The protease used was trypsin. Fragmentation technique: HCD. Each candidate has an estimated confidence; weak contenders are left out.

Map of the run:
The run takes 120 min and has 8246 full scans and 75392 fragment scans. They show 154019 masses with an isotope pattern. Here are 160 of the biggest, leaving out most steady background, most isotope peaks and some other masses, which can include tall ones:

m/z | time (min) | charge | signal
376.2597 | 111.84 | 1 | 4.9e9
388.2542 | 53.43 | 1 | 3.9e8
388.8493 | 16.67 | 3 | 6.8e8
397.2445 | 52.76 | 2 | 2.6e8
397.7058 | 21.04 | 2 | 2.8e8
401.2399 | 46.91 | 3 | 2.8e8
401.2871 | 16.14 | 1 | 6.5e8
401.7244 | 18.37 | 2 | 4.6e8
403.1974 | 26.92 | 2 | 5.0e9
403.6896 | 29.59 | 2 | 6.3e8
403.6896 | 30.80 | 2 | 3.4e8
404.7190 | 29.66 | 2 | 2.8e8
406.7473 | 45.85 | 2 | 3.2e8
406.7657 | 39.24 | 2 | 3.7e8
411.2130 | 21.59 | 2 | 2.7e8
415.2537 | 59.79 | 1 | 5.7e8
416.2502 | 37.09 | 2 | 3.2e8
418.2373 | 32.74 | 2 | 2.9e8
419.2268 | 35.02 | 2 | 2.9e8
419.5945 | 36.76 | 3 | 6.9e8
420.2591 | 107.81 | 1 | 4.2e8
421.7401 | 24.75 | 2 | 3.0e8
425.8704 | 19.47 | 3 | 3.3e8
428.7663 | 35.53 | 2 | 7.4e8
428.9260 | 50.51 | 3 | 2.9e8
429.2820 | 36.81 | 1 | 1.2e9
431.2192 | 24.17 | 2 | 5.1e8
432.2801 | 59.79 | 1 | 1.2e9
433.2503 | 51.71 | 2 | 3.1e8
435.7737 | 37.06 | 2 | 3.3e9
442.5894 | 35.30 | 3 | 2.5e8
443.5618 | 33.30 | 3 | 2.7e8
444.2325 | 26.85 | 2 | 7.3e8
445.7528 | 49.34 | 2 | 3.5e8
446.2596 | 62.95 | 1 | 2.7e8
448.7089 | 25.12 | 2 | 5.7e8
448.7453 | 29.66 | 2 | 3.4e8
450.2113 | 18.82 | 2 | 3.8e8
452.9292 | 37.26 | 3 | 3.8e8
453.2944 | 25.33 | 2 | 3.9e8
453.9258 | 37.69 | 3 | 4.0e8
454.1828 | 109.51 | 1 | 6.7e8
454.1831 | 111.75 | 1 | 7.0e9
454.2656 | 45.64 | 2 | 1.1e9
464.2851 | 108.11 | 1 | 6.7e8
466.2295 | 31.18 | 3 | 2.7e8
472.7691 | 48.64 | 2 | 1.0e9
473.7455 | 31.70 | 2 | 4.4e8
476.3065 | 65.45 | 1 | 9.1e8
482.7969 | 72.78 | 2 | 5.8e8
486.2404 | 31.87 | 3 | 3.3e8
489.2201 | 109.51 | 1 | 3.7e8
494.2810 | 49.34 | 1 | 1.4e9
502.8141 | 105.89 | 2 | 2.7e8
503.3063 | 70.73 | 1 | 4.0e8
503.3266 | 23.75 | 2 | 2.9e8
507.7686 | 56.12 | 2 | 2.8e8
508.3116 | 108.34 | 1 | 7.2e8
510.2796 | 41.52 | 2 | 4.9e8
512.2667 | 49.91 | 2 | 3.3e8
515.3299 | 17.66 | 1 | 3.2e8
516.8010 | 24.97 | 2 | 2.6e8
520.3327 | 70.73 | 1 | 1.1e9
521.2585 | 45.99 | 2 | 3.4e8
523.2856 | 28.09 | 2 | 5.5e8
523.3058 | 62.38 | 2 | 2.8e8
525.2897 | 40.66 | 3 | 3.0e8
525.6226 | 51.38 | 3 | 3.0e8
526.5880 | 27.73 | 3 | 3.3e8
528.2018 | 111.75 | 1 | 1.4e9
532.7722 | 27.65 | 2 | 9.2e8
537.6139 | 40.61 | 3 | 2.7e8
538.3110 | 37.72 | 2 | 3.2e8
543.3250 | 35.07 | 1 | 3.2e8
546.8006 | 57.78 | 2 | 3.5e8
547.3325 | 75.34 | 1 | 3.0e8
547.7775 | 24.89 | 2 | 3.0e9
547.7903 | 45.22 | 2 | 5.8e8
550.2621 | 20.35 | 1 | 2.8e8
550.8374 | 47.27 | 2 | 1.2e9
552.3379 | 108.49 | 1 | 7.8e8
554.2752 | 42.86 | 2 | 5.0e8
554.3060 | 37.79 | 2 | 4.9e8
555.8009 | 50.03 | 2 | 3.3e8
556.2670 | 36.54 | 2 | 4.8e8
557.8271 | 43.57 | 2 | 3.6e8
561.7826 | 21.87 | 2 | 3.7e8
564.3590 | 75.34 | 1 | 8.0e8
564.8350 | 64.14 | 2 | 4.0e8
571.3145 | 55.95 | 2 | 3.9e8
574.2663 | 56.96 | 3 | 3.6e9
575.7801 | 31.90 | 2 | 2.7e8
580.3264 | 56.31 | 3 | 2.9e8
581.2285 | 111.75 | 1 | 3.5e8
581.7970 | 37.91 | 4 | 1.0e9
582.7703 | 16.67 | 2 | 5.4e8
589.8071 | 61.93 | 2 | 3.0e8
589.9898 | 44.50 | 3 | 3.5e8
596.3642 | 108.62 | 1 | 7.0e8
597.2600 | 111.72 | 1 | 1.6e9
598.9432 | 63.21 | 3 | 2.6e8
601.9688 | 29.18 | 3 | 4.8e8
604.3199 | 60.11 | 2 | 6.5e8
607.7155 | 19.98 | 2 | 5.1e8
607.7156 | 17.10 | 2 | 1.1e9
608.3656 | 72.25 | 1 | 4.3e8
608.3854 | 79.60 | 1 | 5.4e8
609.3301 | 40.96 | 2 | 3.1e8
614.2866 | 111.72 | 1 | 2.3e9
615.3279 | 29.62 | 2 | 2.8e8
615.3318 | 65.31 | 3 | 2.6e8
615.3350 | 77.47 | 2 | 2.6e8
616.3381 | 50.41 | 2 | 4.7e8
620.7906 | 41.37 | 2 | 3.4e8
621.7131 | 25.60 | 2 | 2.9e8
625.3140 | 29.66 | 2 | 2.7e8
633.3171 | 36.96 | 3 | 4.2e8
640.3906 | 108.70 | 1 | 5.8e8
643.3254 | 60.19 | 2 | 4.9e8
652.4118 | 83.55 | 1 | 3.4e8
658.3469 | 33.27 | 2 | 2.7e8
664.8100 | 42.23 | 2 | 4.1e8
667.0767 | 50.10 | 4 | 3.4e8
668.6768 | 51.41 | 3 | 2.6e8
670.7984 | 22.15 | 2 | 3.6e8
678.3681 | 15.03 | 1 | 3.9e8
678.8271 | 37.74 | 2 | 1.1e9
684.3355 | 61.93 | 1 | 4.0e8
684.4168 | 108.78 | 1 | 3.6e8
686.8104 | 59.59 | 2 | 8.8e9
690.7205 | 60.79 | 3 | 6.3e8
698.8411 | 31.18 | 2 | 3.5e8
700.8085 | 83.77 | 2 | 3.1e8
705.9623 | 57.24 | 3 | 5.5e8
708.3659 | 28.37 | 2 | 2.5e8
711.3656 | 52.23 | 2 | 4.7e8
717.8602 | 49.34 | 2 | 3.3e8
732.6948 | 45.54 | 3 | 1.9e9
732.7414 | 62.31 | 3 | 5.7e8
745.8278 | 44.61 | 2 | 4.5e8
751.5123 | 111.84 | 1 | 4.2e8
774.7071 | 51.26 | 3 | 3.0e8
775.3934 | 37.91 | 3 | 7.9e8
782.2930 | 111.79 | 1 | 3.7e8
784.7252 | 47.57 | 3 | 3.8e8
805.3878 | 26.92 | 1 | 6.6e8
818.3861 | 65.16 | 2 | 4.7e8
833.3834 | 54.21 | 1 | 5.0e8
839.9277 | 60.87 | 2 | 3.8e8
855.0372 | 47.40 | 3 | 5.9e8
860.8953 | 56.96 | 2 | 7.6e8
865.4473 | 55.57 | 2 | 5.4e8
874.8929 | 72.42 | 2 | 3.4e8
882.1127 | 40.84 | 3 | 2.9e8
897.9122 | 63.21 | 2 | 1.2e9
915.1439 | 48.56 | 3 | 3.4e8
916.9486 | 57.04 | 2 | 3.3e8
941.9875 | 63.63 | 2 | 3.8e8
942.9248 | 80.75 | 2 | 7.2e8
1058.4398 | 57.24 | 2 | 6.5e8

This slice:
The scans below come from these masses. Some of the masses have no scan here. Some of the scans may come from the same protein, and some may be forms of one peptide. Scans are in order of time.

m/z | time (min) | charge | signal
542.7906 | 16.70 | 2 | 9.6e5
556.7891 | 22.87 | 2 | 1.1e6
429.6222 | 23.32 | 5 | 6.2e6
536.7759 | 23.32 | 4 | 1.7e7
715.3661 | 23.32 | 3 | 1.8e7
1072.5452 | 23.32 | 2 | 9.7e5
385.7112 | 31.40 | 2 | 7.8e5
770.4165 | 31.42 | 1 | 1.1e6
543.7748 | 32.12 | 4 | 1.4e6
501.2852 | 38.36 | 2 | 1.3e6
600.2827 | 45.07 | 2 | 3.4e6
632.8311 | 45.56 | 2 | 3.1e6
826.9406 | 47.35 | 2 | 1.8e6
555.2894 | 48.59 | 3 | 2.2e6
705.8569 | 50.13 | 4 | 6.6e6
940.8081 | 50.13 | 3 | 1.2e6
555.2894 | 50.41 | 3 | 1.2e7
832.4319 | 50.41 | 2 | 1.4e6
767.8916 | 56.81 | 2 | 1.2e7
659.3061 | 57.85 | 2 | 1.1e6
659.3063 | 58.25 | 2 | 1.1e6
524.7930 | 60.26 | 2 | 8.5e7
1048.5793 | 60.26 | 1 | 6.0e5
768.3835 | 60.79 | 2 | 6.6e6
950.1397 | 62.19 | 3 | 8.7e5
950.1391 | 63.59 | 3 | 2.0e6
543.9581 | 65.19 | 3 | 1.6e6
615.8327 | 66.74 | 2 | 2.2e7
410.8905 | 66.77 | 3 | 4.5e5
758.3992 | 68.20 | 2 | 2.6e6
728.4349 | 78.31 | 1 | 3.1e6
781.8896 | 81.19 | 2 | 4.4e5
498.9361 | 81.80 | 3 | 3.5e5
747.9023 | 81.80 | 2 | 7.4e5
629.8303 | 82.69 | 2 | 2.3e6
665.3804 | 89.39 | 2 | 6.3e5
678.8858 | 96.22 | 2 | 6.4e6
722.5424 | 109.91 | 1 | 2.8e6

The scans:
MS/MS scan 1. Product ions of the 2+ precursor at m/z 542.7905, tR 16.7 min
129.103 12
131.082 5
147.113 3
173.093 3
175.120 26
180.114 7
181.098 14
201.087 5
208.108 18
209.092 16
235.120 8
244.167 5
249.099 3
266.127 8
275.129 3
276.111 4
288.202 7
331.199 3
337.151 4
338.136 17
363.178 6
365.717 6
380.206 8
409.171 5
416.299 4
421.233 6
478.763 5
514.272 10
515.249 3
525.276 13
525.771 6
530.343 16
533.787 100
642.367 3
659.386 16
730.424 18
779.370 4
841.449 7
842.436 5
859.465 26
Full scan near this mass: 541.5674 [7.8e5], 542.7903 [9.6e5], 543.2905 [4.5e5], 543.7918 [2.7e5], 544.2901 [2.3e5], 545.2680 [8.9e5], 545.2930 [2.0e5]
Candidates:
* QPEAENKIR	99%
Source protein: ATP synthase F0 sector subunit C (atpH, A0A6B7IIN9, Scytosiphon promiscuus)
Assignments: int EA-CO = 173.09; y1 = 175.12; int EA = 201.09; b2-H2O = 208.11; b2-NH3 = 209.09; y2 = 288.20; b3-H2O = 337.15; b3-NH3 = 338.14; y6 2+ = 365.72; b4-NH3 = 409.17; y3 = 416.30; y7-H2O 2+ = 421.23; y8 2+ = 478.76; y4 = 530.34; p-H2O 2+ = 533.79; y5 = 659.39; y6 = 730.42; b7-H2O = 779.37; y7-H2O = 841.45; y7-NH3 = 842.44; y7 = 859.47

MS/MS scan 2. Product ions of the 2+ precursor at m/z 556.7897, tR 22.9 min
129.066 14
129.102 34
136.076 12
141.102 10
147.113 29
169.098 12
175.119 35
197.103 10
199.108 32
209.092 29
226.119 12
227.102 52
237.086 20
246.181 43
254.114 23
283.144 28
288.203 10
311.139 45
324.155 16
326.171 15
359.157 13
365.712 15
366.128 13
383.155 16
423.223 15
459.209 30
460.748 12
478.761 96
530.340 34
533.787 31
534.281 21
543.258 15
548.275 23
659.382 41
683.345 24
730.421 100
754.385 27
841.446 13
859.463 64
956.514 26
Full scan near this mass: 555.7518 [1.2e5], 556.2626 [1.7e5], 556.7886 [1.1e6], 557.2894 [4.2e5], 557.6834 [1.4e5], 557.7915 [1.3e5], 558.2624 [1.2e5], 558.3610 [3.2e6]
Relative to scan 1, the neutral mass is about 28.00 Da heavier. Shared peaks include scan 1's y1, y2, y4, y5, y6, y6 2+, y7 and y8 2+.
Candidates:
* [Formyl]-QPEAENKIR	75%
Source protein: ATP synthase F0 sector subunit C (atpH, A0A6B7IIN9, Scytosiphon promiscuus), if the peptide is right
Assignments: a1 = 129.07; y1 = 175.12; int PE-CO = 199.11; int PE-H2O = 209.09; a2 = 226.12; int PE = 227.10; b2-NH3 = 237.09; b2 = 254.11; y2 = 288.20; y6 2+ = 365.71; b3-NH3 = 366.13; b3 = 383.16; y8 2+ = 478.76; y4 = 530.34; p-NH3 2+ = 548.28; y5 = 659.38; y6 = 730.42; y7-H2O = 841.45; y7 = 859.46; y8 = 956.51

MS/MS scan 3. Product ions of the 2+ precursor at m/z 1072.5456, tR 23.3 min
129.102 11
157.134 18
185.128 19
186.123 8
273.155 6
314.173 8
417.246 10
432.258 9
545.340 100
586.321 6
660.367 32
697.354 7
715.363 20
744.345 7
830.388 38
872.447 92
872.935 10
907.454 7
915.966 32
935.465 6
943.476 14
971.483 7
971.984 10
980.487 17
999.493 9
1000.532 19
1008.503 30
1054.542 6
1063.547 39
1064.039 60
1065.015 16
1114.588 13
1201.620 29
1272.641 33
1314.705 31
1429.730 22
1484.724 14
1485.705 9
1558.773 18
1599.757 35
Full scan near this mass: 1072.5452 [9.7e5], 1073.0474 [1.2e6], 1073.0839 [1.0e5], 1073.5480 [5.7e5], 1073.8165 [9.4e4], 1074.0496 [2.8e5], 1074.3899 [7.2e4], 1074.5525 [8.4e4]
Candidates:
* AIESGKEDLSNKPDDIREK	99%
Source protein: Elongation factor Ts, mitochondrial (tsf, A0A6B7IKG3, Scytosiphon promiscuus)
Assignments: y1-H2O = 129.10; a2 = 157.13; b2 = 185.13; int GK = 186.12; int SGK = 273.16; b3 = 314.17; y3 = 432.26; y4 = 545.34; b6 = 586.32; y5 = 660.37; b7-H2O = 697.35; b7 = 715.36; b8 = 830.39; y7 = 872.45; y16-NH3 2+ = 907.45; y16 2+ = 915.97; b9 = 943.48; y17-H2O 2+ = 971.48; y17-H2O 2+ iso1 = 971.98; y17 2+ = 980.49; b18 2+ = 999.49; p-H2O 2+ = 1063.55; p-NH3 2+ = 1064.04; y9 = 1114.59; y10 = 1201.62; b12 = 1272.64; y11 = 1314.71; y12 = 1429.73; b14 = 1484.72; y13 = 1558.77; b15 = 1599.76

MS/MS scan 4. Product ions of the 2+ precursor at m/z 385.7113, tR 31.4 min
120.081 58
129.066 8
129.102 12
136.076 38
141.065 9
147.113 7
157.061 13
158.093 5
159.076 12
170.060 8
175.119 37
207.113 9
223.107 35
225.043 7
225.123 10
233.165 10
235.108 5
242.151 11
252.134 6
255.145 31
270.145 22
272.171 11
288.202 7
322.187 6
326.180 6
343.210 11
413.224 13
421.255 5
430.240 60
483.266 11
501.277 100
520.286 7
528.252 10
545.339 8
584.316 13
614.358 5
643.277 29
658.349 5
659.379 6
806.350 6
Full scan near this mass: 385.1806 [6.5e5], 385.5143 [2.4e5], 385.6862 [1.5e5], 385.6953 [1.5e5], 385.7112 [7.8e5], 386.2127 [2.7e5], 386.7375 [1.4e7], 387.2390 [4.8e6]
Candidates:
* [Formyl]-QIASAPR	90%
Source protein: Photosystem I iron-sulfur center (psaC, A0A0R6MC08, Undaria pinnatifida)
Assignments: a1 = 129.07; int AS-H2O = 141.07; b1 = 157.06; y1-NH3 = 158.09; int AS = 159.08; y1 = 175.12; y4-NH3 2+ = 207.11; a2 = 242.15; b2-H2O = 252.13; y2-NH3 = 255.15; b2 = 270.15; y2 = 272.17; y3-NH3 = 326.18; y3 = 343.21; y4 = 430.24; y5-H2O = 483.27; y5 = 501.28; y6 = 614.36

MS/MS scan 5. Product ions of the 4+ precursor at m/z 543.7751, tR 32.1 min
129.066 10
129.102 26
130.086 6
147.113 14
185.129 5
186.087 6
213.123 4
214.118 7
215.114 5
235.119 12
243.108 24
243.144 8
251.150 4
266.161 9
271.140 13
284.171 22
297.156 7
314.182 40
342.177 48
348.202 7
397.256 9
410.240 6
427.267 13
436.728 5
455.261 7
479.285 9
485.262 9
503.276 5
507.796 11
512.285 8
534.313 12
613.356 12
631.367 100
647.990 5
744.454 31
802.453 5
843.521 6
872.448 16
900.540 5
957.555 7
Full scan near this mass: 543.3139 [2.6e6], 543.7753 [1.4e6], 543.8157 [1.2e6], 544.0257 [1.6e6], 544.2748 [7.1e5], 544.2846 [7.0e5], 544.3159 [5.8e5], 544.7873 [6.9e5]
Candidates:
* [Formyl]-AIESGKEDLSNKPDDIREK	25%
Source protein: Elongation factor Ts, mitochondrial (tsf, A0A6B7IKG3, Scytosiphon promiscuus), if the peptide is right
Assignments: y1-H2O = 129.10; y1-NH3 = 130.09; y1 = 147.11; a2 = 185.13; b2 = 213.12; y7 2+ = 436.73; y7 = 872.45

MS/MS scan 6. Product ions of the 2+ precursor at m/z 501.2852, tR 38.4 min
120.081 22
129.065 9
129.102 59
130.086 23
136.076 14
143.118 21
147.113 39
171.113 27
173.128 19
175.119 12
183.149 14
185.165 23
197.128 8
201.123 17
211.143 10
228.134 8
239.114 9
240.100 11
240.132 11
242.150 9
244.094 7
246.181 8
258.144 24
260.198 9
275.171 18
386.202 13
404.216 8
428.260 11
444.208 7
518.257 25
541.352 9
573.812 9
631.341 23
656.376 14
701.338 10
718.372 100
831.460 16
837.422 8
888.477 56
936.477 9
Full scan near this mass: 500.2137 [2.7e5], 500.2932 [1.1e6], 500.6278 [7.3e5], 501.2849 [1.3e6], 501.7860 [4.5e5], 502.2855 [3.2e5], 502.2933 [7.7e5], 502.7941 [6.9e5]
Candidates:
* LGISLNEQK	99%
Source protein: Cysteine desulfurase activator complex subunit SufB (ycf24, A0A6B7IJX7, Scytosiphon promiscuus)
Assignments: y1-H2O = 129.10; y1-NH3 = 130.09; a2 = 143.12; y1 = 147.11; b2 = 171.11; int IS-CO = 173.13; int IS = 201.12; int LN = 228.13; int NE = 244.09; y2-NH3 = 258.14; y2 = 275.17; y3-H2O = 386.20; y3 = 404.22; int SLNE = 444.21; y4 = 518.26; y5 = 631.34; y6 = 718.37; y7 = 831.46; y8 = 888.48

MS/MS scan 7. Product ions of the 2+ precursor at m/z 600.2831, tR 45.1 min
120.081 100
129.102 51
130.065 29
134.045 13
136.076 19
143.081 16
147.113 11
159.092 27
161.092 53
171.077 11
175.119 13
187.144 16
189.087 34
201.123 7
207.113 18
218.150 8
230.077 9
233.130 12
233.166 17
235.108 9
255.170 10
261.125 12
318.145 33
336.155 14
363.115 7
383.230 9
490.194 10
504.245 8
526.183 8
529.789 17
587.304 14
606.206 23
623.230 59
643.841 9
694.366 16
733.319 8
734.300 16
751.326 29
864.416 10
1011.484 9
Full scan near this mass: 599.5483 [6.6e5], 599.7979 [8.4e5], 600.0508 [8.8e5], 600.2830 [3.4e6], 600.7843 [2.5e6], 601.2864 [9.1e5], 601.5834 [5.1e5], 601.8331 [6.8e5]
Candidates:
* TSFIKPYNDD	99%
Source protein: Photosystem I reaction center subunit XI (psaL, A0A0R6M949, Undaria pinnatifida)
Assignments: immonium F = 120.08; y1 = 134.05; immonium Y = 136.08; a2 = 161.09; b2-H2O = 171.08; b2 = 189.09; int SF-CO = 207.11; int ND = 230.08; int PY-CO = 233.13; int SF = 235.11; int PY = 261.13; b3-H2O = 318.15; b3 = 336.16; y3 = 363.12; int PYND = 490.19; y4 = 526.18; y5-NH3 = 606.21; y5 = 623.23; y6-H2O = 733.32; y6-NH3 = 734.30; y6 = 751.33; y7 = 864.42; y8 = 1011.48

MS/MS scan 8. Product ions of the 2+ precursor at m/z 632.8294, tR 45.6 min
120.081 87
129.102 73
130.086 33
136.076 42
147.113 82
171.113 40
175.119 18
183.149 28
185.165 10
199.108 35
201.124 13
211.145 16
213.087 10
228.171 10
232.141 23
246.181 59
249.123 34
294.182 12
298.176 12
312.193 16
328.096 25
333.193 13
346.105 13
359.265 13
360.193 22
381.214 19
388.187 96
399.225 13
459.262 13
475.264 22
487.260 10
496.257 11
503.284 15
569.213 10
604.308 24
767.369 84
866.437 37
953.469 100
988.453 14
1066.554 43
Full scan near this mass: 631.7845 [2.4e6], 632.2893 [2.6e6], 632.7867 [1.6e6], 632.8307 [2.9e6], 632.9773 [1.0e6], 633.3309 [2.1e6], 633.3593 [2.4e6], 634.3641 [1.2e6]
Candidates:
* TPLSVYEATAGR	99%
Source protein: Amine oxidase (PDS, A0A2H4YKI6, Undaria pinnatifida)
Assignments: immonium Y = 136.08; a2 = 171.11; y1 = 175.12; int PL-CO = 183.15; b2 = 199.11; int LS = 201.12; int PL = 211.15; y2 = 232.14; b3-H2O = 294.18; int PLS = 298.18; b3 = 312.19; b4-H2O = 381.21; b4 = 399.23; y5 = 475.26; y6 = 604.31; y7 = 767.37; y8 = 866.44; y9 = 953.47; y10 = 1066.55

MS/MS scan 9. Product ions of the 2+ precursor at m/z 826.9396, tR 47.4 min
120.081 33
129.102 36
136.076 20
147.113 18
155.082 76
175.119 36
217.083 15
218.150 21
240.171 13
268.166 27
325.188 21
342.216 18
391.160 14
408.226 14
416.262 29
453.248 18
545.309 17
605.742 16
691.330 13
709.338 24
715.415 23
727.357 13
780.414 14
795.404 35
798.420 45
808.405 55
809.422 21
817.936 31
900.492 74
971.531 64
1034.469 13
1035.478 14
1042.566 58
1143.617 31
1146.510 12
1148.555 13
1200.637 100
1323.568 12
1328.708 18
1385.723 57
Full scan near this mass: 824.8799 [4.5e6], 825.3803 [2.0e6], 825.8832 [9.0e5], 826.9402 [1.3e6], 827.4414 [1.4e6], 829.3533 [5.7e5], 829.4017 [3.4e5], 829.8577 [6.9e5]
Candidates:
* PGIGQGTAAGQAVEGIAR	99%
Source protein: ATP synthase F0 sector subunit C (atpH, A0A6B7IIN9, Scytosiphon promiscuus)
Assignments: b2 = 155.08; y1 = 175.12; a3 = 240.17; b3 = 268.17; b4 = 325.19; y3-NH3 = 342.22; y4 = 416.26; b5 = 453.25; y5 = 545.31; y7 = 715.42; p-H2O 2+ = 817.94; y9 = 900.49; y10 = 971.53; y11 = 1042.57; y12 = 1143.62; y13 = 1200.64; y14 = 1328.71; y15 = 1385.72

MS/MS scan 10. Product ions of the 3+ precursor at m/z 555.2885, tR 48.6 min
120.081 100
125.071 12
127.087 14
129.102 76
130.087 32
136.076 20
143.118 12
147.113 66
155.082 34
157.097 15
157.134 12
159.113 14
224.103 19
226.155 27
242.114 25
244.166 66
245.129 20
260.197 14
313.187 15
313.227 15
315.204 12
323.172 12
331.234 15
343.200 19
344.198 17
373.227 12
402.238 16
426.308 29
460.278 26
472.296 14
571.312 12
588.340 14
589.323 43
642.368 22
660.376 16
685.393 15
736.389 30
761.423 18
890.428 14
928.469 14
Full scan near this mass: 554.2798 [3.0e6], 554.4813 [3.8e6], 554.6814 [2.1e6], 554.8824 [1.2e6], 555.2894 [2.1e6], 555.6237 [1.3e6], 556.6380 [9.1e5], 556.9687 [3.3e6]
Candidates:
* KALLESN[Deamidated]GNFEEAIK	85%
* KALLESNGN[Deamidated]FEEAIK	10%
Source protein: Elongation factor Ts, mitochondrial (tsf, A0A6B7IKG3, Scytosiphon promiscuus)
Assignments under the best match: immonium F = 120.08; y1-H2O = 129.10; y1-NH3 = 130.09; y1 = 147.11; y2 = 260.20; b3 = 313.23; y3 = 331.23; b4 = 426.31; y4 = 460.28; y5-H2O = 571.31; y5 = 589.32; y6 = 736.39; y8-NH3 = 890.43; b9 = 928.47

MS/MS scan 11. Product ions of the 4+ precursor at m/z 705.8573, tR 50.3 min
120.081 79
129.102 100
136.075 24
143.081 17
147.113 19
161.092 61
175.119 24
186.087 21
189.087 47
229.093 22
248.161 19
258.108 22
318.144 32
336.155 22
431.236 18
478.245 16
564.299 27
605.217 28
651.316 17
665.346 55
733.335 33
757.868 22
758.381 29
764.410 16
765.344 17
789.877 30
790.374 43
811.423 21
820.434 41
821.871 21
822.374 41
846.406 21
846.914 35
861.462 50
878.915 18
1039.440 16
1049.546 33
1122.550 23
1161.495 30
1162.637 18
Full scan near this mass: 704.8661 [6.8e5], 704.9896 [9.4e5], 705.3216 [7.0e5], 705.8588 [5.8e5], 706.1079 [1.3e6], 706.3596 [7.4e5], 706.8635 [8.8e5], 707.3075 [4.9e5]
Candidates:
* TSFIKPYNDDPSVGHLSTPVTSSAATK	90%
Source protein: Photosystem I reaction center subunit XI (psaL, A0A0R6M949, Undaria pinnatifida)
Assignments: immonium F = 120.08; y1-H2O = 129.10; immonium Y = 136.08; int AA = 143.08; y1 = 147.11; a2 = 161.09; b2 = 189.09; y2 = 248.16; b3-H2O = 318.14; b3 = 336.16; y9 2+ = 431.24; y6 = 564.30; int PYNDD = 605.22; y7 = 665.35; y8 = 764.41; y17-H2O 2+ = 811.42; y17 2+ = 820.43; y9 = 861.46; y11 = 1049.55; y22 2+ = 1122.55; y12 = 1162.64

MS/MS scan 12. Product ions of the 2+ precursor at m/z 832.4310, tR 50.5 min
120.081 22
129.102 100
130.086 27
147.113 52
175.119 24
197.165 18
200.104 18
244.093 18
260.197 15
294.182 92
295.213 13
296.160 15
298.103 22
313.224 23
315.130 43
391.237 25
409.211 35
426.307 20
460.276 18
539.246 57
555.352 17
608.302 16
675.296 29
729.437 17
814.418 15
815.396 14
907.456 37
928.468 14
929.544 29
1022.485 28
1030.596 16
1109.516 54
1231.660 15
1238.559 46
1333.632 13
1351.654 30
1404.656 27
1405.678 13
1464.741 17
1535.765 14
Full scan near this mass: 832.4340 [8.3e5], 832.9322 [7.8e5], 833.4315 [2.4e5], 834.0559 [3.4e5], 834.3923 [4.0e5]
The same neutral mass as scan 10, at another charge, but 2 min later. Recurring here: scan 10's b3, b4, b9, y1, y2 and y4.
Candidates:
* KALLESN[Deamidated]GNFEEAIK	98%
Source protein: Elongation factor Ts, mitochondrial (tsf, A0A6B7IKG3, Scytosiphon promiscuus)
Assignments: immonium F = 120.08; y1-H2O = 129.10; y1-NH3 = 130.09; y1 = 147.11; y2 = 260.20; b3-H2O = 295.21; b3 = 313.22; b4 = 426.31; y4 = 460.28; b5 = 555.35; y8 = 907.46; b9 = 928.47; y9 = 1022.49; y10 = 1109.52; y11 = 1238.56; b12 = 1333.63; y12 = 1351.65; b13 = 1404.66; y13 = 1464.74; y14 = 1535.77

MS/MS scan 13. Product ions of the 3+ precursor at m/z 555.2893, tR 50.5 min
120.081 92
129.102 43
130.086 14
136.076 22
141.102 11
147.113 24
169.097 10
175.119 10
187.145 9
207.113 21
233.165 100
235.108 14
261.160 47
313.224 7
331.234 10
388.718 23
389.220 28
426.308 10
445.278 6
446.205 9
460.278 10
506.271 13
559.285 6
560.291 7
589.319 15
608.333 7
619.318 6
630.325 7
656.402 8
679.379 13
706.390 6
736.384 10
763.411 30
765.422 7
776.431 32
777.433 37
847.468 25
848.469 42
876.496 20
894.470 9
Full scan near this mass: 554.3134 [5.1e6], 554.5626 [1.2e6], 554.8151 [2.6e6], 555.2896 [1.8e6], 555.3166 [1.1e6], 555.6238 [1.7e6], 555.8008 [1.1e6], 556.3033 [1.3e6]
Same neutral mass as scan 12, in a different charge state and at about the same time. Shared peaks include that scan's b3, b4, y1 and y4.
Candidates:
* KALLESN[Deamidated]GNFEEAIK	85%
* KALLESNGN[Deamidated]FEEAIK	10%
Source protein: Elongation factor Ts, mitochondrial (tsf, A0A6B7IKG3, Scytosiphon promiscuus)
Assignments under the best match: immonium F = 120.08; y1-H2O = 129.10; y1-NH3 = 130.09; y1 = 147.11; b3 = 313.22; y3 = 331.23; b4 = 426.31; y4 = 460.28; y5 = 589.32; y6 = 736.38

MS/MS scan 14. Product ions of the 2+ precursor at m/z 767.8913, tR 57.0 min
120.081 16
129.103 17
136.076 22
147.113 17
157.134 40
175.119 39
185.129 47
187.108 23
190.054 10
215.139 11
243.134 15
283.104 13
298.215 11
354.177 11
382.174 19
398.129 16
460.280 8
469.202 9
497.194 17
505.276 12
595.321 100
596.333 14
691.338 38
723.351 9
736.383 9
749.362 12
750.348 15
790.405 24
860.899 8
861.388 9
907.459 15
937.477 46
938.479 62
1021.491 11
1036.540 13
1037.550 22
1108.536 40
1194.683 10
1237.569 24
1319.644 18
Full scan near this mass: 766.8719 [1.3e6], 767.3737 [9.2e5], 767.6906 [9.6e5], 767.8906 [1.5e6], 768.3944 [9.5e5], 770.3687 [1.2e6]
Compared with scan 10, the neutral mass is about 129.08 Da lighter. The peaks in common include that scan's y1, y4 and y6.
Candidates:
* ALLESNGNFEEAIK	99%
Source protein: Elongation factor Ts, mitochondrial (tsf, A0A6B7IKG3, Scytosiphon promiscuus)
Assignments: immonium F = 120.08; y1-H2O = 129.10; y1 = 147.11; a2 = 157.13; b2 = 185.13; b3 = 298.22; y4 = 460.28; y6 = 736.38; y8 = 907.46; y9 = 1021.49; y10 = 1108.54; y11 = 1237.57

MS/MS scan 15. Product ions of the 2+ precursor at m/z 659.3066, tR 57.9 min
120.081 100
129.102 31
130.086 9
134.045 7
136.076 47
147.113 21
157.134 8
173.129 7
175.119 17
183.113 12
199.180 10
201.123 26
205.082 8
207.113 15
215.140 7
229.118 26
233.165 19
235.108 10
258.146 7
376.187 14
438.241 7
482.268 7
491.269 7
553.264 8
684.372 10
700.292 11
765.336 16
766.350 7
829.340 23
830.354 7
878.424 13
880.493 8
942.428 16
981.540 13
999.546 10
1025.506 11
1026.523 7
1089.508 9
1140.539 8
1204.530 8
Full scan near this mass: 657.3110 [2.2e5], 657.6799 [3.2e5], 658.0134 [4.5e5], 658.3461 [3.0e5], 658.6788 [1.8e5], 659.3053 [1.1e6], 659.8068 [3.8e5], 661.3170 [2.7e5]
Candidates:
* LDFLEM[Oxidation]DYQK	99%
Source protein: Cysteine desulfurase activator complex subunit SufB (ycf24, A0A6B7IJX7, Scytosiphon promiscuus)
Assignments: immonium F = 120.08; y1-H2O = 129.10; y1-NH3 = 130.09; immonium Y = 136.08; y1 = 147.11; a2 = 201.12; b2 = 229.12; y2-NH3 = 258.15; b3 = 376.19; y3 = 438.24; y4 = 553.26; y5 = 700.29; b6 = 765.34; y6 = 829.34; y7-CH4SO = 878.42; y7 = 942.43; y8 = 1089.51; y9 = 1204.53

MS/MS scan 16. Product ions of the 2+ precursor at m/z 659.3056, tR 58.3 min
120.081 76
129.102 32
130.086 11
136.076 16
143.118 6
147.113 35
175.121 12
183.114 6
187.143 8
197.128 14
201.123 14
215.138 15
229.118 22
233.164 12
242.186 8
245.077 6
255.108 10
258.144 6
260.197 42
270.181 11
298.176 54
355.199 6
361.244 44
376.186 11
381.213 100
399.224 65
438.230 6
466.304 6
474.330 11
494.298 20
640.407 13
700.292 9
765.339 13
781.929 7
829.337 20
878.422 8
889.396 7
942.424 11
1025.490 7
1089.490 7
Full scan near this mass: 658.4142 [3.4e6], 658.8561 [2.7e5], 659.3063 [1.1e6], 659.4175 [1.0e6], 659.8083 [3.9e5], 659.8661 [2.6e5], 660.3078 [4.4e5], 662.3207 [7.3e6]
The same precursor as scan 15 and at about the same time. Recurring here: that scan's b3, b6, y1, y3, y5, y6, y7 and y8.
Candidates:
* LDFLEM[Oxidation]DYQK	99%
Source protein: Cysteine desulfurase activator complex subunit SufB (ycf24, A0A6B7IJX7, Scytosiphon promiscuus)
Assignments: immonium F = 120.08; y1-H2O = 129.10; y1-NH3 = 130.09; immonium Y = 136.08; y1 = 147.11; a2 = 201.12; b2 = 229.12; y2-NH3 = 258.14; b3 = 376.19; y3 = 438.23; y5 = 700.29; b6 = 765.34; y6 = 829.34; y7-CH4SO = 878.42; y7 = 942.42; y8-CH4SO = 1025.49; y8 = 1089.49

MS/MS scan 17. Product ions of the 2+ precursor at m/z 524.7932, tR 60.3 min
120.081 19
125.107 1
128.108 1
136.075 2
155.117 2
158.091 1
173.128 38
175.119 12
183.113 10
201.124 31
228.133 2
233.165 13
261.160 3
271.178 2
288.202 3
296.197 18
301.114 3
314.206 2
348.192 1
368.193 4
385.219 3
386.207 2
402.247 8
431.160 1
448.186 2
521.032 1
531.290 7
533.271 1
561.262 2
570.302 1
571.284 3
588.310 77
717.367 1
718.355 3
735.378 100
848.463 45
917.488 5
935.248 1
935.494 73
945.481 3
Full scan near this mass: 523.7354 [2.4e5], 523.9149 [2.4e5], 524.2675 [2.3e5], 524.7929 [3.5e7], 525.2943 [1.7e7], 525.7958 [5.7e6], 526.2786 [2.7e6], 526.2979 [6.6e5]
Candidates:
* ISLFGENIR	99%
Source protein: Elongation factor Ts, mitochondrial (tsf, A0A6B7IKG3, Scytosiphon promiscuus)
Assignments: immonium F = 120.08; y1-NH3 = 158.09; a2 = 173.13; y1 = 175.12; b2-H2O = 183.11; b2 = 201.12; int NI = 228.13; int LF-CO = 233.17; int LF = 261.16; y2-NH3 = 271.18; y2 = 288.20; b3-H2O = 296.20; int GEN = 301.11; b3 = 314.21; int SLF = 348.19; y6 2+ = 368.19; y3-NH3 = 385.22; y3 = 402.25; y4 = 531.29; y5-H2O = 570.30; y5-NH3 = 571.28; y5 = 588.31; y6-H2O = 717.37; y6-NH3 = 718.36; y6 = 735.38; y7 = 848.46; y8-H2O = 917.49; y8 = 935.49

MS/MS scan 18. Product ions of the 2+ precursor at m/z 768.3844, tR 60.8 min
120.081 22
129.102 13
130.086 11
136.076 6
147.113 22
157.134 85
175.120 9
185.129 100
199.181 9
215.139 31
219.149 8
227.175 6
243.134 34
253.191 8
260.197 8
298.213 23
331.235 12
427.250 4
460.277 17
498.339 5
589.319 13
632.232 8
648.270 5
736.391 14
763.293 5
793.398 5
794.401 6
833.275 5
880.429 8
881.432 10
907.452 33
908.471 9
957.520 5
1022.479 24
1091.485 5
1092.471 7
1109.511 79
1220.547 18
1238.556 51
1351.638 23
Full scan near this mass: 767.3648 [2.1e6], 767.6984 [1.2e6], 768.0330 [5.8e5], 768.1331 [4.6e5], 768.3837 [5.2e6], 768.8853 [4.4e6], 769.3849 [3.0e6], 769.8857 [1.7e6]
Relative to scan 14, the neutral mass is about 0.99 Da heavier. Shared peaks include that scan's b2, b3, y1, y4, y6 and y8. Moved by the same mass: scan 14's y9 to 1022.48, y10 to 1109.51, y11 to 1238.56.
Candidates:
* ALLESN[Deamidated]GNFEEAIK	99%
Source protein: Elongation factor Ts, mitochondrial (tsf, A0A6B7IKG3, Scytosiphon promiscuus)
Assignments: immonium F = 120.08; y1-H2O = 129.10; y1-NH3 = 130.09; y1 = 147.11; a2 = 157.13; b2 = 185.13; int LL-CO = 199.18; int LE-CO = 215.14; int LL = 227.18; int LE = 243.13; y2 = 260.20; b3 = 298.21; y3 = 331.24; y4 = 460.28; y5 = 589.32; y6 = 736.39; y8 = 907.45; y9 = 1022.48; y10 = 1109.51; y11-H2O = 1220.55; y11 = 1238.56; y12 = 1351.64

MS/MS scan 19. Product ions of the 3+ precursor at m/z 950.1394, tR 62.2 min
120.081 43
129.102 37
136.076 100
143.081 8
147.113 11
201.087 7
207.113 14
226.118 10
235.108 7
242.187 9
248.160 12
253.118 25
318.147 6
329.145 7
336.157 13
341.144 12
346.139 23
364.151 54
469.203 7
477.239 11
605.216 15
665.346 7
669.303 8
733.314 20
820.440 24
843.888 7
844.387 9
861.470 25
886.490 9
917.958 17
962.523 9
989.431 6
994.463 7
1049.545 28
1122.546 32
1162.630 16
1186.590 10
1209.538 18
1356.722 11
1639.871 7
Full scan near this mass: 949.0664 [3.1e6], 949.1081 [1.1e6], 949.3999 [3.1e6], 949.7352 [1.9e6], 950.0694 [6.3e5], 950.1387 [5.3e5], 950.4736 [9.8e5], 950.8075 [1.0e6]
Against scan 11, the neutral mass is about 28.00 Da heavier. Recurring here: scan 11's y1, y2, y7, y9, y11, y12, y17 2+ and y22 2+. Shifted by that mass: scan 11's b3 to 364.15.
Candidates:
* [Formyl]-TSFIKPYNDDPSVGHLSTPVTSSAATK	75%
* TS[Formyl]FIKPYNDDPSVGHLSTPVTSSAATK	5%
Source protein: Photosystem I reaction center subunit XI (psaL, A0A0R6M949, Undaria pinnatifida)
Assignments under the best match: immonium F = 120.08; y1-H2O = 129.10; immonium Y = 136.08; int AA = 143.08; y1 = 147.11; int SF-CO = 207.11; int SF = 235.11; int IK = 242.19; y2 = 248.16; a3 = 336.16; b3-H2O = 346.14; b3 = 364.15; b4 = 477.24; y7 = 665.35; y17 2+ = 820.44; b15 2+ = 843.89; b15 2+ iso1 = 844.39; y9 = 861.47; y10 = 962.52; b18 2+ = 994.46; y11 = 1049.55; y22 2+ = 1122.55; y12 = 1162.63; b22 2+ = 1186.59; b10 = 1209.54; y14 = 1356.72; y17 = 1639.87

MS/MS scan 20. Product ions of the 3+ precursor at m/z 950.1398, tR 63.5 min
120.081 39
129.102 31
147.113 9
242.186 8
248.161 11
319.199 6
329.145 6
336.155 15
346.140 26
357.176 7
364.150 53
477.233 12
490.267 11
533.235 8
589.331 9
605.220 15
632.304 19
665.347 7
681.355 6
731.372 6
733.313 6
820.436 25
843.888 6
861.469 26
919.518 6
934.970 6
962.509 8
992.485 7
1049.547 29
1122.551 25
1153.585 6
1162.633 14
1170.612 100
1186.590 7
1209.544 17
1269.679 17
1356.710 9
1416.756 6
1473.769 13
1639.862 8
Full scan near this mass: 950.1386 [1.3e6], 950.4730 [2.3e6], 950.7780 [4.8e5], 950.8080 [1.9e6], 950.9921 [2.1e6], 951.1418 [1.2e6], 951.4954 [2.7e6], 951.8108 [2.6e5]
Relative to scan 11, this peptide measures about 28.00 Da heavier. Shared peaks include scan 11's y1, y2, y7, y9, y11, y12, y17 2+ and y22 2+. Moved by the same mass: that scan's b3 to 364.15.
Candidates:
* [Formyl]-TSFIKPYNDDPSVGHLSTPVTSSAATK	85%
Source protein: Photosystem I reaction center subunit XI (psaL, A0A0R6M949, Undaria pinnatifida)
Assignments: immonium F = 120.08; y1-H2O = 129.10; y1 = 147.11; int IK = 242.19; y2 = 248.16; y3 = 319.20; a3 = 336.16; b3-H2O = 346.14; b3 = 364.15; b4 = 477.23; int PYNDD = 605.22; y7 = 665.35; y17 2+ = 820.44; b15 2+ = 843.89; y9 = 861.47; y10 = 962.51; y20 2+ = 992.49; y11 = 1049.55; y22 2+ = 1122.55; y12 = 1162.63; b10 = 1209.54; y14 = 1356.71; y17 = 1639.86

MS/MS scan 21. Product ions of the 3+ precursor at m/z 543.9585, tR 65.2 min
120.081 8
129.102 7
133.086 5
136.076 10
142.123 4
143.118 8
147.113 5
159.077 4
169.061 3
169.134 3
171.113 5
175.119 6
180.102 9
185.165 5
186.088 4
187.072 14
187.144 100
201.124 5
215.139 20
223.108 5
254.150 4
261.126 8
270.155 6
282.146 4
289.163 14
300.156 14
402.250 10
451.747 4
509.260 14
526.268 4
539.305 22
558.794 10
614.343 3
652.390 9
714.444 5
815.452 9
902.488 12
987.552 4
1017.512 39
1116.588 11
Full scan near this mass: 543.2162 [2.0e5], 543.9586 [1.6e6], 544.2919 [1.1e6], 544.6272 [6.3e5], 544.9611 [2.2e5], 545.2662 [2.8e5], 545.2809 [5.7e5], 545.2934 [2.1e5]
Candidates:
* TIEGLVN[Deamidated]SYIHIGGR	99%
Source protein: Elongation factor Ts, mitochondrial (tsf, A0A6B7IKG3, Scytosiphon promiscuus)
Assignments: immonium Y = 136.08; int GL-CO = 143.12; int EG-CO = 159.08; int EG-H2O = 169.06; int GL = 171.11; y1 = 175.12; int EG = 187.07; a2 = 187.14; b2 = 215.14; y5 2+ = 270.16; int IEG-H2O = 282.15; y3 = 289.16; int IEG = 300.16; y4 = 402.25; y8 2+ = 451.75; y9 2+ = 509.26; y5 = 539.31; y10 2+ = 558.79; y6 = 652.39; y7 = 815.45; y8 = 902.49; y9 = 1017.51; y10 = 1116.59

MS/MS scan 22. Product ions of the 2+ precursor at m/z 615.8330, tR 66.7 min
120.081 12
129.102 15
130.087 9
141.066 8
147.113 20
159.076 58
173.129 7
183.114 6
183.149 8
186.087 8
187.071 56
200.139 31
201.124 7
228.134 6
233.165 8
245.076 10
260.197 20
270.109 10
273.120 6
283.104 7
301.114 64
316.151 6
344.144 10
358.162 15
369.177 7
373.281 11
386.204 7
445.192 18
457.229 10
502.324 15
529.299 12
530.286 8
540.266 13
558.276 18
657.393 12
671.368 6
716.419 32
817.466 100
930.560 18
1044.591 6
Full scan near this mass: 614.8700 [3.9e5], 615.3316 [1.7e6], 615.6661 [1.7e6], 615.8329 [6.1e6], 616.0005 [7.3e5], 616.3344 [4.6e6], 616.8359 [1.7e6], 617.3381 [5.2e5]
Candidates:
* DANITVDELIK	99%
Source protein: Elongation factor Ts, mitochondrial (tsf, A0A6B7IKG3, Scytosiphon promiscuus)
Assignments: y1-H2O = 129.10; y1-NH3 = 130.09; y1 = 147.11; a2 = 159.08; int TV-CO = 173.13; int TV-H2O = 183.11; int AN = 186.09; b2 = 187.07; int NI-CO = 200.14; int TV = 201.12; int NI = 228.13; int DE = 245.08; y2 = 260.20; a3 = 273.12; b3-H2O = 283.10; b3 = 301.11; int TVD = 316.15; int VDE = 344.14; int DEL = 358.16; y3 = 373.28; int TVDE = 445.19; int VDEL = 457.23; y4 = 502.32; y6 = 716.42; y7 = 817.47; y9 = 1044.59

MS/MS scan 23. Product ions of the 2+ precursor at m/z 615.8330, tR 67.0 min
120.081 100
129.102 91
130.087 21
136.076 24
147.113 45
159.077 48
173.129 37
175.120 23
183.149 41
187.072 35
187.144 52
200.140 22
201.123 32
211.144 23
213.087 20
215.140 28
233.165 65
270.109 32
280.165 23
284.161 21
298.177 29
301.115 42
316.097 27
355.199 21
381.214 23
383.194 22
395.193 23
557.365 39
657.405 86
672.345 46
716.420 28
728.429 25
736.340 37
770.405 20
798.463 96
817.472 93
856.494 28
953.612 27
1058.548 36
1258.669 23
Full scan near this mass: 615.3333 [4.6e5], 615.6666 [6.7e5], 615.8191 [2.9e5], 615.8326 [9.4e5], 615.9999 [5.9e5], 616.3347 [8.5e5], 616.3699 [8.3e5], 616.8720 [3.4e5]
The same precursor as scan 22 and at about the same time. Recurring here: that scan's b2, b3, y1, y6 and y7.
Candidates:
* DANITVDELIK	90%
Source protein: Elongation factor Ts, mitochondrial (tsf, A0A6B7IKG3, Scytosiphon promiscuus)
Assignments: y1-H2O = 129.10; y1-NH3 = 130.09; y1 = 147.11; a2 = 159.08; b2 = 187.07; b3 = 301.12; y6 = 716.42; y7 = 817.47

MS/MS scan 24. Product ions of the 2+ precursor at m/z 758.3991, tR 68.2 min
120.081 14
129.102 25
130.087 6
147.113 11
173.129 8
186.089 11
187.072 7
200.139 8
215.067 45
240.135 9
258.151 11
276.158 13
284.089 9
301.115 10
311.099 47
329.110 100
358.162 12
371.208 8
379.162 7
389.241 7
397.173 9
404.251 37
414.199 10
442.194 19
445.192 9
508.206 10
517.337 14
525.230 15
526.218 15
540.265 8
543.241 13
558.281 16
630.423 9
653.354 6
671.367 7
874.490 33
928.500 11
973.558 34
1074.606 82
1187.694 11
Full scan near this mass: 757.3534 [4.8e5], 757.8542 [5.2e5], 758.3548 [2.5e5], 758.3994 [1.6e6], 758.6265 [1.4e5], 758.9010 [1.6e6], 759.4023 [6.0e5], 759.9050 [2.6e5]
Candidates:
* [Formyl]-DANITVDELIKEK	85%
Source protein: Elongation factor Ts, mitochondrial (tsf, A0A6B7IKG3, Scytosiphon promiscuus)
Assignments: y1-H2O = 129.10; y1-NH3 = 130.09; y1 = 147.11; int AN = 186.09; a2 = 187.07; b2 = 215.07; y2 = 276.16; a3 = 301.12; b3-H2O = 311.10; b3 = 329.11; int DEL = 358.16; y3 = 404.25; a4 = 414.20; b4 = 442.19; int TVDE = 445.19; y4 = 517.34; b5-H2O = 525.23; b5-NH3 = 526.22; b5 = 543.24; y5 = 630.42; y7 = 874.49; y8 = 973.56; y9 = 1074.61; y10 = 1187.69

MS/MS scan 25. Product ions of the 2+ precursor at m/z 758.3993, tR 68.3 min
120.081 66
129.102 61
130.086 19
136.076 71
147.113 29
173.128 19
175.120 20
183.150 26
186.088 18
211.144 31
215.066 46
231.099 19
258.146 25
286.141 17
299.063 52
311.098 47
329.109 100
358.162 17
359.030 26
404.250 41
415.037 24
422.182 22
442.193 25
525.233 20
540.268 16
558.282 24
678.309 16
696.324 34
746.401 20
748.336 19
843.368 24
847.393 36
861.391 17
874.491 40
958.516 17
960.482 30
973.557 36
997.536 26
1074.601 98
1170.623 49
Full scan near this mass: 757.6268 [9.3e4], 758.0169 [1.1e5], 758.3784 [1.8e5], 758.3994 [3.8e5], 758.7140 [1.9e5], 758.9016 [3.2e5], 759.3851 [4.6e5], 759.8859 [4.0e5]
Same precursor as scan 24 and at about the same time. Shared peaks include that scan's b2, b3, b4, y1, y3, y7, y8 and y9.
Candidates:
* [Formyl]-DANITVDELIKEK	55%
Source protein: Elongation factor Ts, mitochondrial (tsf, A0A6B7IKG3, Scytosiphon promiscuus), if the peptide is right
Assignments: y1-H2O = 129.10; y1-NH3 = 130.09; y1 = 147.11; b2 = 215.07; y2-H2O = 258.15; b3-H2O = 311.10; b3 = 329.11; int DEL = 358.16; y3 = 404.25; b4 = 442.19; b5-H2O = 525.23; y7 = 874.49; y8 = 973.56; y9 = 1074.60

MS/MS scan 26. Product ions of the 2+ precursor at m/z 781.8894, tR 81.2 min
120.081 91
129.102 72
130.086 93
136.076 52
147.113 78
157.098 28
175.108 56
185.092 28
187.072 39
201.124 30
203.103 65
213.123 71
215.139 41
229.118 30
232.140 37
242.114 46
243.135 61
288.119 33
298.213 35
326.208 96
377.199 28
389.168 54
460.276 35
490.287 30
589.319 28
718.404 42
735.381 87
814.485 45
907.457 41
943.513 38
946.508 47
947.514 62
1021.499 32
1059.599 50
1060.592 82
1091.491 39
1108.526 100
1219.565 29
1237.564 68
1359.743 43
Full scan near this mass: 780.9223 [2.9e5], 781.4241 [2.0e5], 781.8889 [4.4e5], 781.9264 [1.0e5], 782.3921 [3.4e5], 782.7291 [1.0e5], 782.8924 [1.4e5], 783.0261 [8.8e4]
Relative to scan 14, the neutral mass is about 28.00 Da heavier. Shared peaks include scan 14's y1, y4, y8, y9, y10 and y11. Moved by the same mass: scan 14's b2 to 213.12, b3 to 326.21.
Candidates:
* [Formyl]-ALLESNGNFEEAIK	85%
Source protein: Elongation factor Ts, mitochondrial (tsf, A0A6B7IKG3, Scytosiphon promiscuus)
Assignments: immonium F = 120.08; y1-H2O = 129.10; y1-NH3 = 130.09; y1 = 147.11; b2 = 213.12; int LE-CO = 215.14; int LE = 243.14; a3 = 298.21; b3 = 326.21; y4 = 460.28; y5 = 589.32; y8 = 907.46; y9 = 1021.50; y10-NH3 = 1091.49; y10 = 1108.53; y11-H2O = 1219.57; y11 = 1237.56

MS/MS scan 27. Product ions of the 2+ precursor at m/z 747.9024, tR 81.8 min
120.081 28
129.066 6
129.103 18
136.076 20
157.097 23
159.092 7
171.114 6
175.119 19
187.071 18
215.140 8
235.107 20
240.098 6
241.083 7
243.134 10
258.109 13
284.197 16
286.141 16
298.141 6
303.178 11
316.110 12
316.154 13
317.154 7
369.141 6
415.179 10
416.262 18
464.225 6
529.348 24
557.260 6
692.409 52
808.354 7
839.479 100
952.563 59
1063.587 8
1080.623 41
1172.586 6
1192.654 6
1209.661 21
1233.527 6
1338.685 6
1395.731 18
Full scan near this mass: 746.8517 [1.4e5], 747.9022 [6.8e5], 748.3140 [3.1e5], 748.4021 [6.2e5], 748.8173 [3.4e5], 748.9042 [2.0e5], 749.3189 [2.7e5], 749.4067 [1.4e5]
Candidates:
* VGEEQLFYLLQR	99%
Source protein: Cysteine desulfurase activator complex subunit SufB (ycf24, A0A6B7IJX7, Scytosiphon promiscuus)
Assignments: immonium F = 120.08; a2 = 129.10; immonium Y = 136.08; b2 = 157.10; y1 = 175.12; int GE = 187.07; int EQ-H2O = 240.10; int EQ = 258.11; b3 = 286.14; y2 = 303.18; b4 = 415.18; y3 = 416.26; y4 = 529.35; y5 = 692.41; y6 = 839.48; y7 = 952.56; y8-NH3 = 1063.59; y8 = 1080.62; y9 = 1209.66; y11 = 1395.73

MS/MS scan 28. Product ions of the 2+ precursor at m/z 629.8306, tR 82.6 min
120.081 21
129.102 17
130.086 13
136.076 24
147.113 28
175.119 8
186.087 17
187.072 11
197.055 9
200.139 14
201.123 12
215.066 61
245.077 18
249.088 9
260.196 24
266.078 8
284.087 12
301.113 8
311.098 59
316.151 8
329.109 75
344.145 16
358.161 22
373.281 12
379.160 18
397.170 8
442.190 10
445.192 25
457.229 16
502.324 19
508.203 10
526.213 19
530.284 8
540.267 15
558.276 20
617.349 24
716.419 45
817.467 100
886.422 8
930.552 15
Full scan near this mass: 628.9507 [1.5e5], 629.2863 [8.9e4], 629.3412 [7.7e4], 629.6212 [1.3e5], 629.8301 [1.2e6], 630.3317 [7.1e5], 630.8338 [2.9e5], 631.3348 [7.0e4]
Relative to scan 22, this peptide measures about 28.00 Da heavier. Recurring here: that scan's y1, y2, y3, y4, y6 and y7. Moved by the same mass: that scan's b2 to 215.07, b3 to 329.11.
Candidates:
* [Formyl]-DANITVDELIK	85%
Source protein: Elongation factor Ts, mitochondrial (tsf, A0A6B7IKG3, Scytosiphon promiscuus)
Assignments: y1-H2O = 129.10; y1-NH3 = 130.09; y1 = 147.11; int AN = 186.09; a2 = 187.07; b2-H2O = 197.06; int TV = 201.12; b2 = 215.07; int DE = 245.08; y2 = 260.20; a3 = 301.11; b3-H2O = 311.10; int TVD = 316.15; b3 = 329.11; int VDE = 344.15; int DEL = 358.16; y3 = 373.28; b4 = 442.19; int TVDE = 445.19; int VDEL = 457.23; y4 = 502.32; b5-NH3 = 526.21; y5 = 617.35; y6 = 716.42; y7 = 817.47; y8 = 930.55

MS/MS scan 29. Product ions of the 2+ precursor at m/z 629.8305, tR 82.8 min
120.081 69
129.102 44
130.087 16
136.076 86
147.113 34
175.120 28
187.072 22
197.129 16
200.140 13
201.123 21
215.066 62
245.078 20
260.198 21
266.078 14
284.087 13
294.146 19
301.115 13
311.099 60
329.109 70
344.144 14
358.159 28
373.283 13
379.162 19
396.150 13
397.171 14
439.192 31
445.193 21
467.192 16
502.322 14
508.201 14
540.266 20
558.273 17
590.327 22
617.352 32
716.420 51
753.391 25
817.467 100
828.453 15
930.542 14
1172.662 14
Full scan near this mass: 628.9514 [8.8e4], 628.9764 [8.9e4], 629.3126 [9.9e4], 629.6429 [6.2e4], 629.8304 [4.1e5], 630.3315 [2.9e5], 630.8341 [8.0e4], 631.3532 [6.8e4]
Same precursor as scan 28 and at about the same time. Shared peaks include scan 28's y1, y2, y3, y4, y5, y6, y7 and y8.
Candidates:
* [Formyl]-DANITVDELIK	80%
Source protein: Elongation factor Ts, mitochondrial (tsf, A0A6B7IKG3, Scytosiphon promiscuus), if the peptide is right
Assignments: y1-H2O = 129.10; y1-NH3 = 130.09; y1 = 147.11; a2 = 187.07; int TV = 201.12; b2 = 215.07; int DE = 245.08; y2 = 260.20; a3 = 301.12; b3-H2O = 311.10; b3 = 329.11; int VDE = 344.14; int DEL = 358.16; y3 = 373.28; int TVDE = 445.19; y4 = 502.32; y5 = 617.35; y6 = 716.42; y7 = 817.47; y8 = 930.54

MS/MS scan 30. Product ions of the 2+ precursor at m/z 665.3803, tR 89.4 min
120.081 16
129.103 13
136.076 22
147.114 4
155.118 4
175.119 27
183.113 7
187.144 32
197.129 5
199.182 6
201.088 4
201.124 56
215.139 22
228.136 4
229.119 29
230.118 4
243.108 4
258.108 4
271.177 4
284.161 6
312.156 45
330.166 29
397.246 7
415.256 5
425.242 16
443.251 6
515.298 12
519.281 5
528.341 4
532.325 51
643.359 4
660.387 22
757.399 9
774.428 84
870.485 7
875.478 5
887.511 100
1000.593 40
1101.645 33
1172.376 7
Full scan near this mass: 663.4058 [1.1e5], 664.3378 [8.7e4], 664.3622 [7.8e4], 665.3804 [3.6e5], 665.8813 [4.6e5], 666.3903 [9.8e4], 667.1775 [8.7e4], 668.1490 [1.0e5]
Candidates:
* N[Deamidated]LTLLNQPFIR	99%
Source protein: Elongation factor Ts, mitochondrial (tsf, A0A6B7IKG3, Scytosiphon promiscuus)
Assignments: immonium F = 120.08; y1 = 175.12; int LT-CO = 187.14; int LT-H2O = 197.13; a2 = 201.12; int LT = 215.14; int LN = 228.14; b2 = 229.12; int NQ = 243.11; y2-NH3 = 271.18; b3-H2O = 312.16; b3 = 330.17; a4 = 415.26; b4-H2O = 425.24; b4 = 443.25; y4-NH3 = 515.30; y4 = 532.33; y5-NH3 = 643.36; y5 = 660.39; y6-NH3 = 757.40; y6 = 774.43; y7-NH3 = 870.49; y7 = 887.51; y8 = 1000.59; y9 = 1101.65

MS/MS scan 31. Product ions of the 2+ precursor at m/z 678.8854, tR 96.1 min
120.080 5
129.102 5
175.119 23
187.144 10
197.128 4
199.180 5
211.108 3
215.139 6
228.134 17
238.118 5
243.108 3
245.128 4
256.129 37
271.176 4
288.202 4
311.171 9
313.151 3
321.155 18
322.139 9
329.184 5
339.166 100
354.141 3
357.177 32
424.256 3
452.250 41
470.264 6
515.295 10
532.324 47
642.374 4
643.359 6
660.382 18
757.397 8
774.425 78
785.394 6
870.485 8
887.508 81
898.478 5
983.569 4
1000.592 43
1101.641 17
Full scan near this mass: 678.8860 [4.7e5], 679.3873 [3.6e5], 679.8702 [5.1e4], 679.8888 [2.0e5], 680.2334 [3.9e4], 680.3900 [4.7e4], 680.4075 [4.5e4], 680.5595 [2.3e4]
Compared with scan 30, this peptide measures about 27.01 Da heavier. Shared peaks include that scan's y1, y4, y5, y6, y7, y8 and y9. Shifted by that mass: scan 30's b2 to 256.13, b3 to 357.18, b4 to 470.26.
Candidates:
* [Formyl]-NLTLLNQPFIR	90%
Source protein: Elongation factor Ts, mitochondrial (tsf, A0A6B7IKG3, Scytosiphon promiscuus)
Assignments: immonium F = 120.08; y1 = 175.12; int LT-CO = 187.14; int LT-H2O = 197.13; int LT = 215.14; a2 = 228.13; b2-H2O = 238.12; int NQ = 243.11; int PF = 245.13; b2 = 256.13; y2-NH3 = 271.18; y2 = 288.20; a3 = 329.18; b3-H2O = 339.17; b3 = 357.18; b4-H2O = 452.25; b4 = 470.26; y4-NH3 = 515.30; y4 = 532.32; y5-NH3 = 643.36; y5 = 660.38; y6-NH3 = 757.40; y6 = 774.43; y7-NH3 = 870.49; y7 = 887.51; y8-NH3 = 983.57; y8 = 1000.59; y9 = 1101.64

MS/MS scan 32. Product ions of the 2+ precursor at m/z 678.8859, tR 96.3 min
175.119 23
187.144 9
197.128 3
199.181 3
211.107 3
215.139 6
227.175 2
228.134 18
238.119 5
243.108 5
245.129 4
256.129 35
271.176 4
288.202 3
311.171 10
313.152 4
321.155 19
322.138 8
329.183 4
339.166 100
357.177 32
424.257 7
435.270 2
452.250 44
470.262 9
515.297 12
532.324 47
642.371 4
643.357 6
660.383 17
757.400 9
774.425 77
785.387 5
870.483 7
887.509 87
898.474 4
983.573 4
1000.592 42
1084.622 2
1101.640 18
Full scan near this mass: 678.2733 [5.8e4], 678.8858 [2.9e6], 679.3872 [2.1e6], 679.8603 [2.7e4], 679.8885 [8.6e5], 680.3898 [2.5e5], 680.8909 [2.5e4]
The same precursor as scan 31 and at about the same time. Recurring here: scan 31's y1, y2, y4, y5, y6, y7, y8 and y9.
Candidates:
* [Formyl]-NLTLLNQPFIR	90%
Source protein: Elongation factor Ts, mitochondrial (tsf, A0A6B7IKG3, Scytosiphon promiscuus)
Assignments: y1 = 175.12; int LT-CO = 187.14; int LT-H2O = 197.13; int LL-CO = 199.18; int LT = 215.14; int LL = 227.18; a2 = 228.13; b2-H2O = 238.12; int NQ = 243.11; int PF = 245.13; b2 = 256.13; y2-NH3 = 271.18; y2 = 288.20; a3 = 329.18; b3-H2O = 339.17; b3 = 357.18; y3 = 435.27; b4-H2O = 452.25; b4 = 470.26; y4-NH3 = 515.30; y4 = 532.32; y5-NH3 = 643.36; y5 = 660.38; y6-NH3 = 757.40; y6 = 774.43; y7-NH3 = 870.48; y7 = 887.51; y8-NH3 = 983.57; y8 = 1000.59; y9-NH3 = 1084.62; y9 = 1101.64

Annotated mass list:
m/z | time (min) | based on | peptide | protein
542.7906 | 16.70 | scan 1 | QPEAENKIR | atpH
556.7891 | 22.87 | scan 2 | [Formyl]-QPEAENKIR (uncertain) | atpH, if the peptide is right
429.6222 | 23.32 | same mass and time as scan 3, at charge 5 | AIESGKEDLSNKPDDIREK | tsf
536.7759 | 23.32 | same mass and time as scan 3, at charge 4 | AIESGKEDLSNKPDDIREK | tsf
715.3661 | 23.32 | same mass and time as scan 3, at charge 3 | AIESGKEDLSNKPDDIREK | tsf
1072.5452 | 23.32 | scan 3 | AIESGKEDLSNKPDDIREK | tsf
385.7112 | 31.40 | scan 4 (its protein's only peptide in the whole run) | [Formyl]-QIASAPR | psaC (rests on one peptide)
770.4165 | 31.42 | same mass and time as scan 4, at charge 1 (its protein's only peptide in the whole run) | [Formyl]-QIASAPR | psaC (rests on one peptide)
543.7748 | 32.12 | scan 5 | [Formyl]-AIESGKEDLSNKPDDIREK (only a guess) | tsf, if the peptide is right
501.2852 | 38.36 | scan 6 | LGISLNEQK | ycf24
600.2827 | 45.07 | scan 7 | TSFIKPYNDD | psaL
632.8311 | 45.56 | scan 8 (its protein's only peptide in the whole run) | TPLSVYEATAGR | PDS (rests on one peptide)
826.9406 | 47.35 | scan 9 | PGIGQGTAAGQAVEGIAR | atpH
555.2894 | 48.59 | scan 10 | KALLESN[Deamidated]GNFEEAIK (site uncertain) | tsf
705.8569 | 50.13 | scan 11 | TSFIKPYNDDPSVGHLSTPVTSSAATK | psaL
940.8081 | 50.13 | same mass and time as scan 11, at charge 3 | TSFIKPYNDDPSVGHLSTPVTSSAATK | psaL
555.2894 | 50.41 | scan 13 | KALLESN[Deamidated]GNFEEAIK (site uncertain) | tsf
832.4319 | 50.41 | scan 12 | KALLESN[Deamidated]GNFEEAIK | tsf
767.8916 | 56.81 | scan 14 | ALLESNGNFEEAIK | tsf
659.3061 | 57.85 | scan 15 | LDFLEM[Oxidation]DYQK | ycf24
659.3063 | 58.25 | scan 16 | LDFLEM[Oxidation]DYQK | ycf24
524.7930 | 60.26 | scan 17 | ISLFGENIR | tsf
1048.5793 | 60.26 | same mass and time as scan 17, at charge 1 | ISLFGENIR | tsf
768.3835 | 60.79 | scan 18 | ALLESN[Deamidated]GNFEEAIK | tsf
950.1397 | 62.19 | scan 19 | [Formyl]-TSFIKPYNDDPSVGHLSTPVTSSAATK (site uncertain) | psaL
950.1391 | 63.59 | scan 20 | [Formyl]-TSFIKPYNDDPSVGHLSTPVTSSAATK | psaL
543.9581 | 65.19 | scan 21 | TIEGLVN[Deamidated]SYIHIGGR | tsf
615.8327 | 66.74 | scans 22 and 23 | DANITVDELIK | tsf
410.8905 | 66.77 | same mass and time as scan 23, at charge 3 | DANITVDELIK | tsf
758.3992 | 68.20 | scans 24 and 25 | [Formyl]-DANITVDELIKEK | tsf
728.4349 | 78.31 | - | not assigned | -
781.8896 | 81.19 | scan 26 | [Formyl]-ALLESNGNFEEAIK | tsf
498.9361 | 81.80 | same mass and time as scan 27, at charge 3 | VGEEQLFYLLQR | ycf24
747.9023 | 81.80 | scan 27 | VGEEQLFYLLQR | ycf24
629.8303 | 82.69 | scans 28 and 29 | [Formyl]-DANITVDELIK | tsf
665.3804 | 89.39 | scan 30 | N[Deamidated]LTLLNQPFIR | tsf
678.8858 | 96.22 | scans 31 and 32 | [Formyl]-NLTLLNQPFIR | tsf
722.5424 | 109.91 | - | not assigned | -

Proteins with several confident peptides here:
- Scans 1 and 9: 2 peptides of ATP synthase F0 sector subunit C (atpH, A0A6B7IIN9, Scytosiphon promiscuus). These scans cover residues 24-50 of its 82 residues. Scan 2 may belong here too.
- Scans 3, 10, 12, 13, 14, 17, 18, 21, 22, 23, 24, 26, 28, 30, 31 and 32: 8 peptides of Elongation factor Ts, mitochondrial (tsf, A0A6B7IKG3, Scytosiphon promiscuus). These scans cover residues 25-39, 57-71, 126-144 and 156-188 of its 199 residues. Scans 5, 25 and 29 may belong here too.
- Scans 6, 15, 16 and 27: 3 peptides of Cysteine desulfurase activator complex subunit SufB (ycf24, A0A6B7IJX7, Scytosiphon promiscuus). These scans cover residues 74-83, 113-121 and 427-438 of its 482 residues.
- Scans 7, 11, 19 and 20: 2 peptides of Photosystem I reaction center subunit XI (psaL, A0A0R6M949, Undaria pinnatifida). These scans cover residues 2-28 of its 145 residues.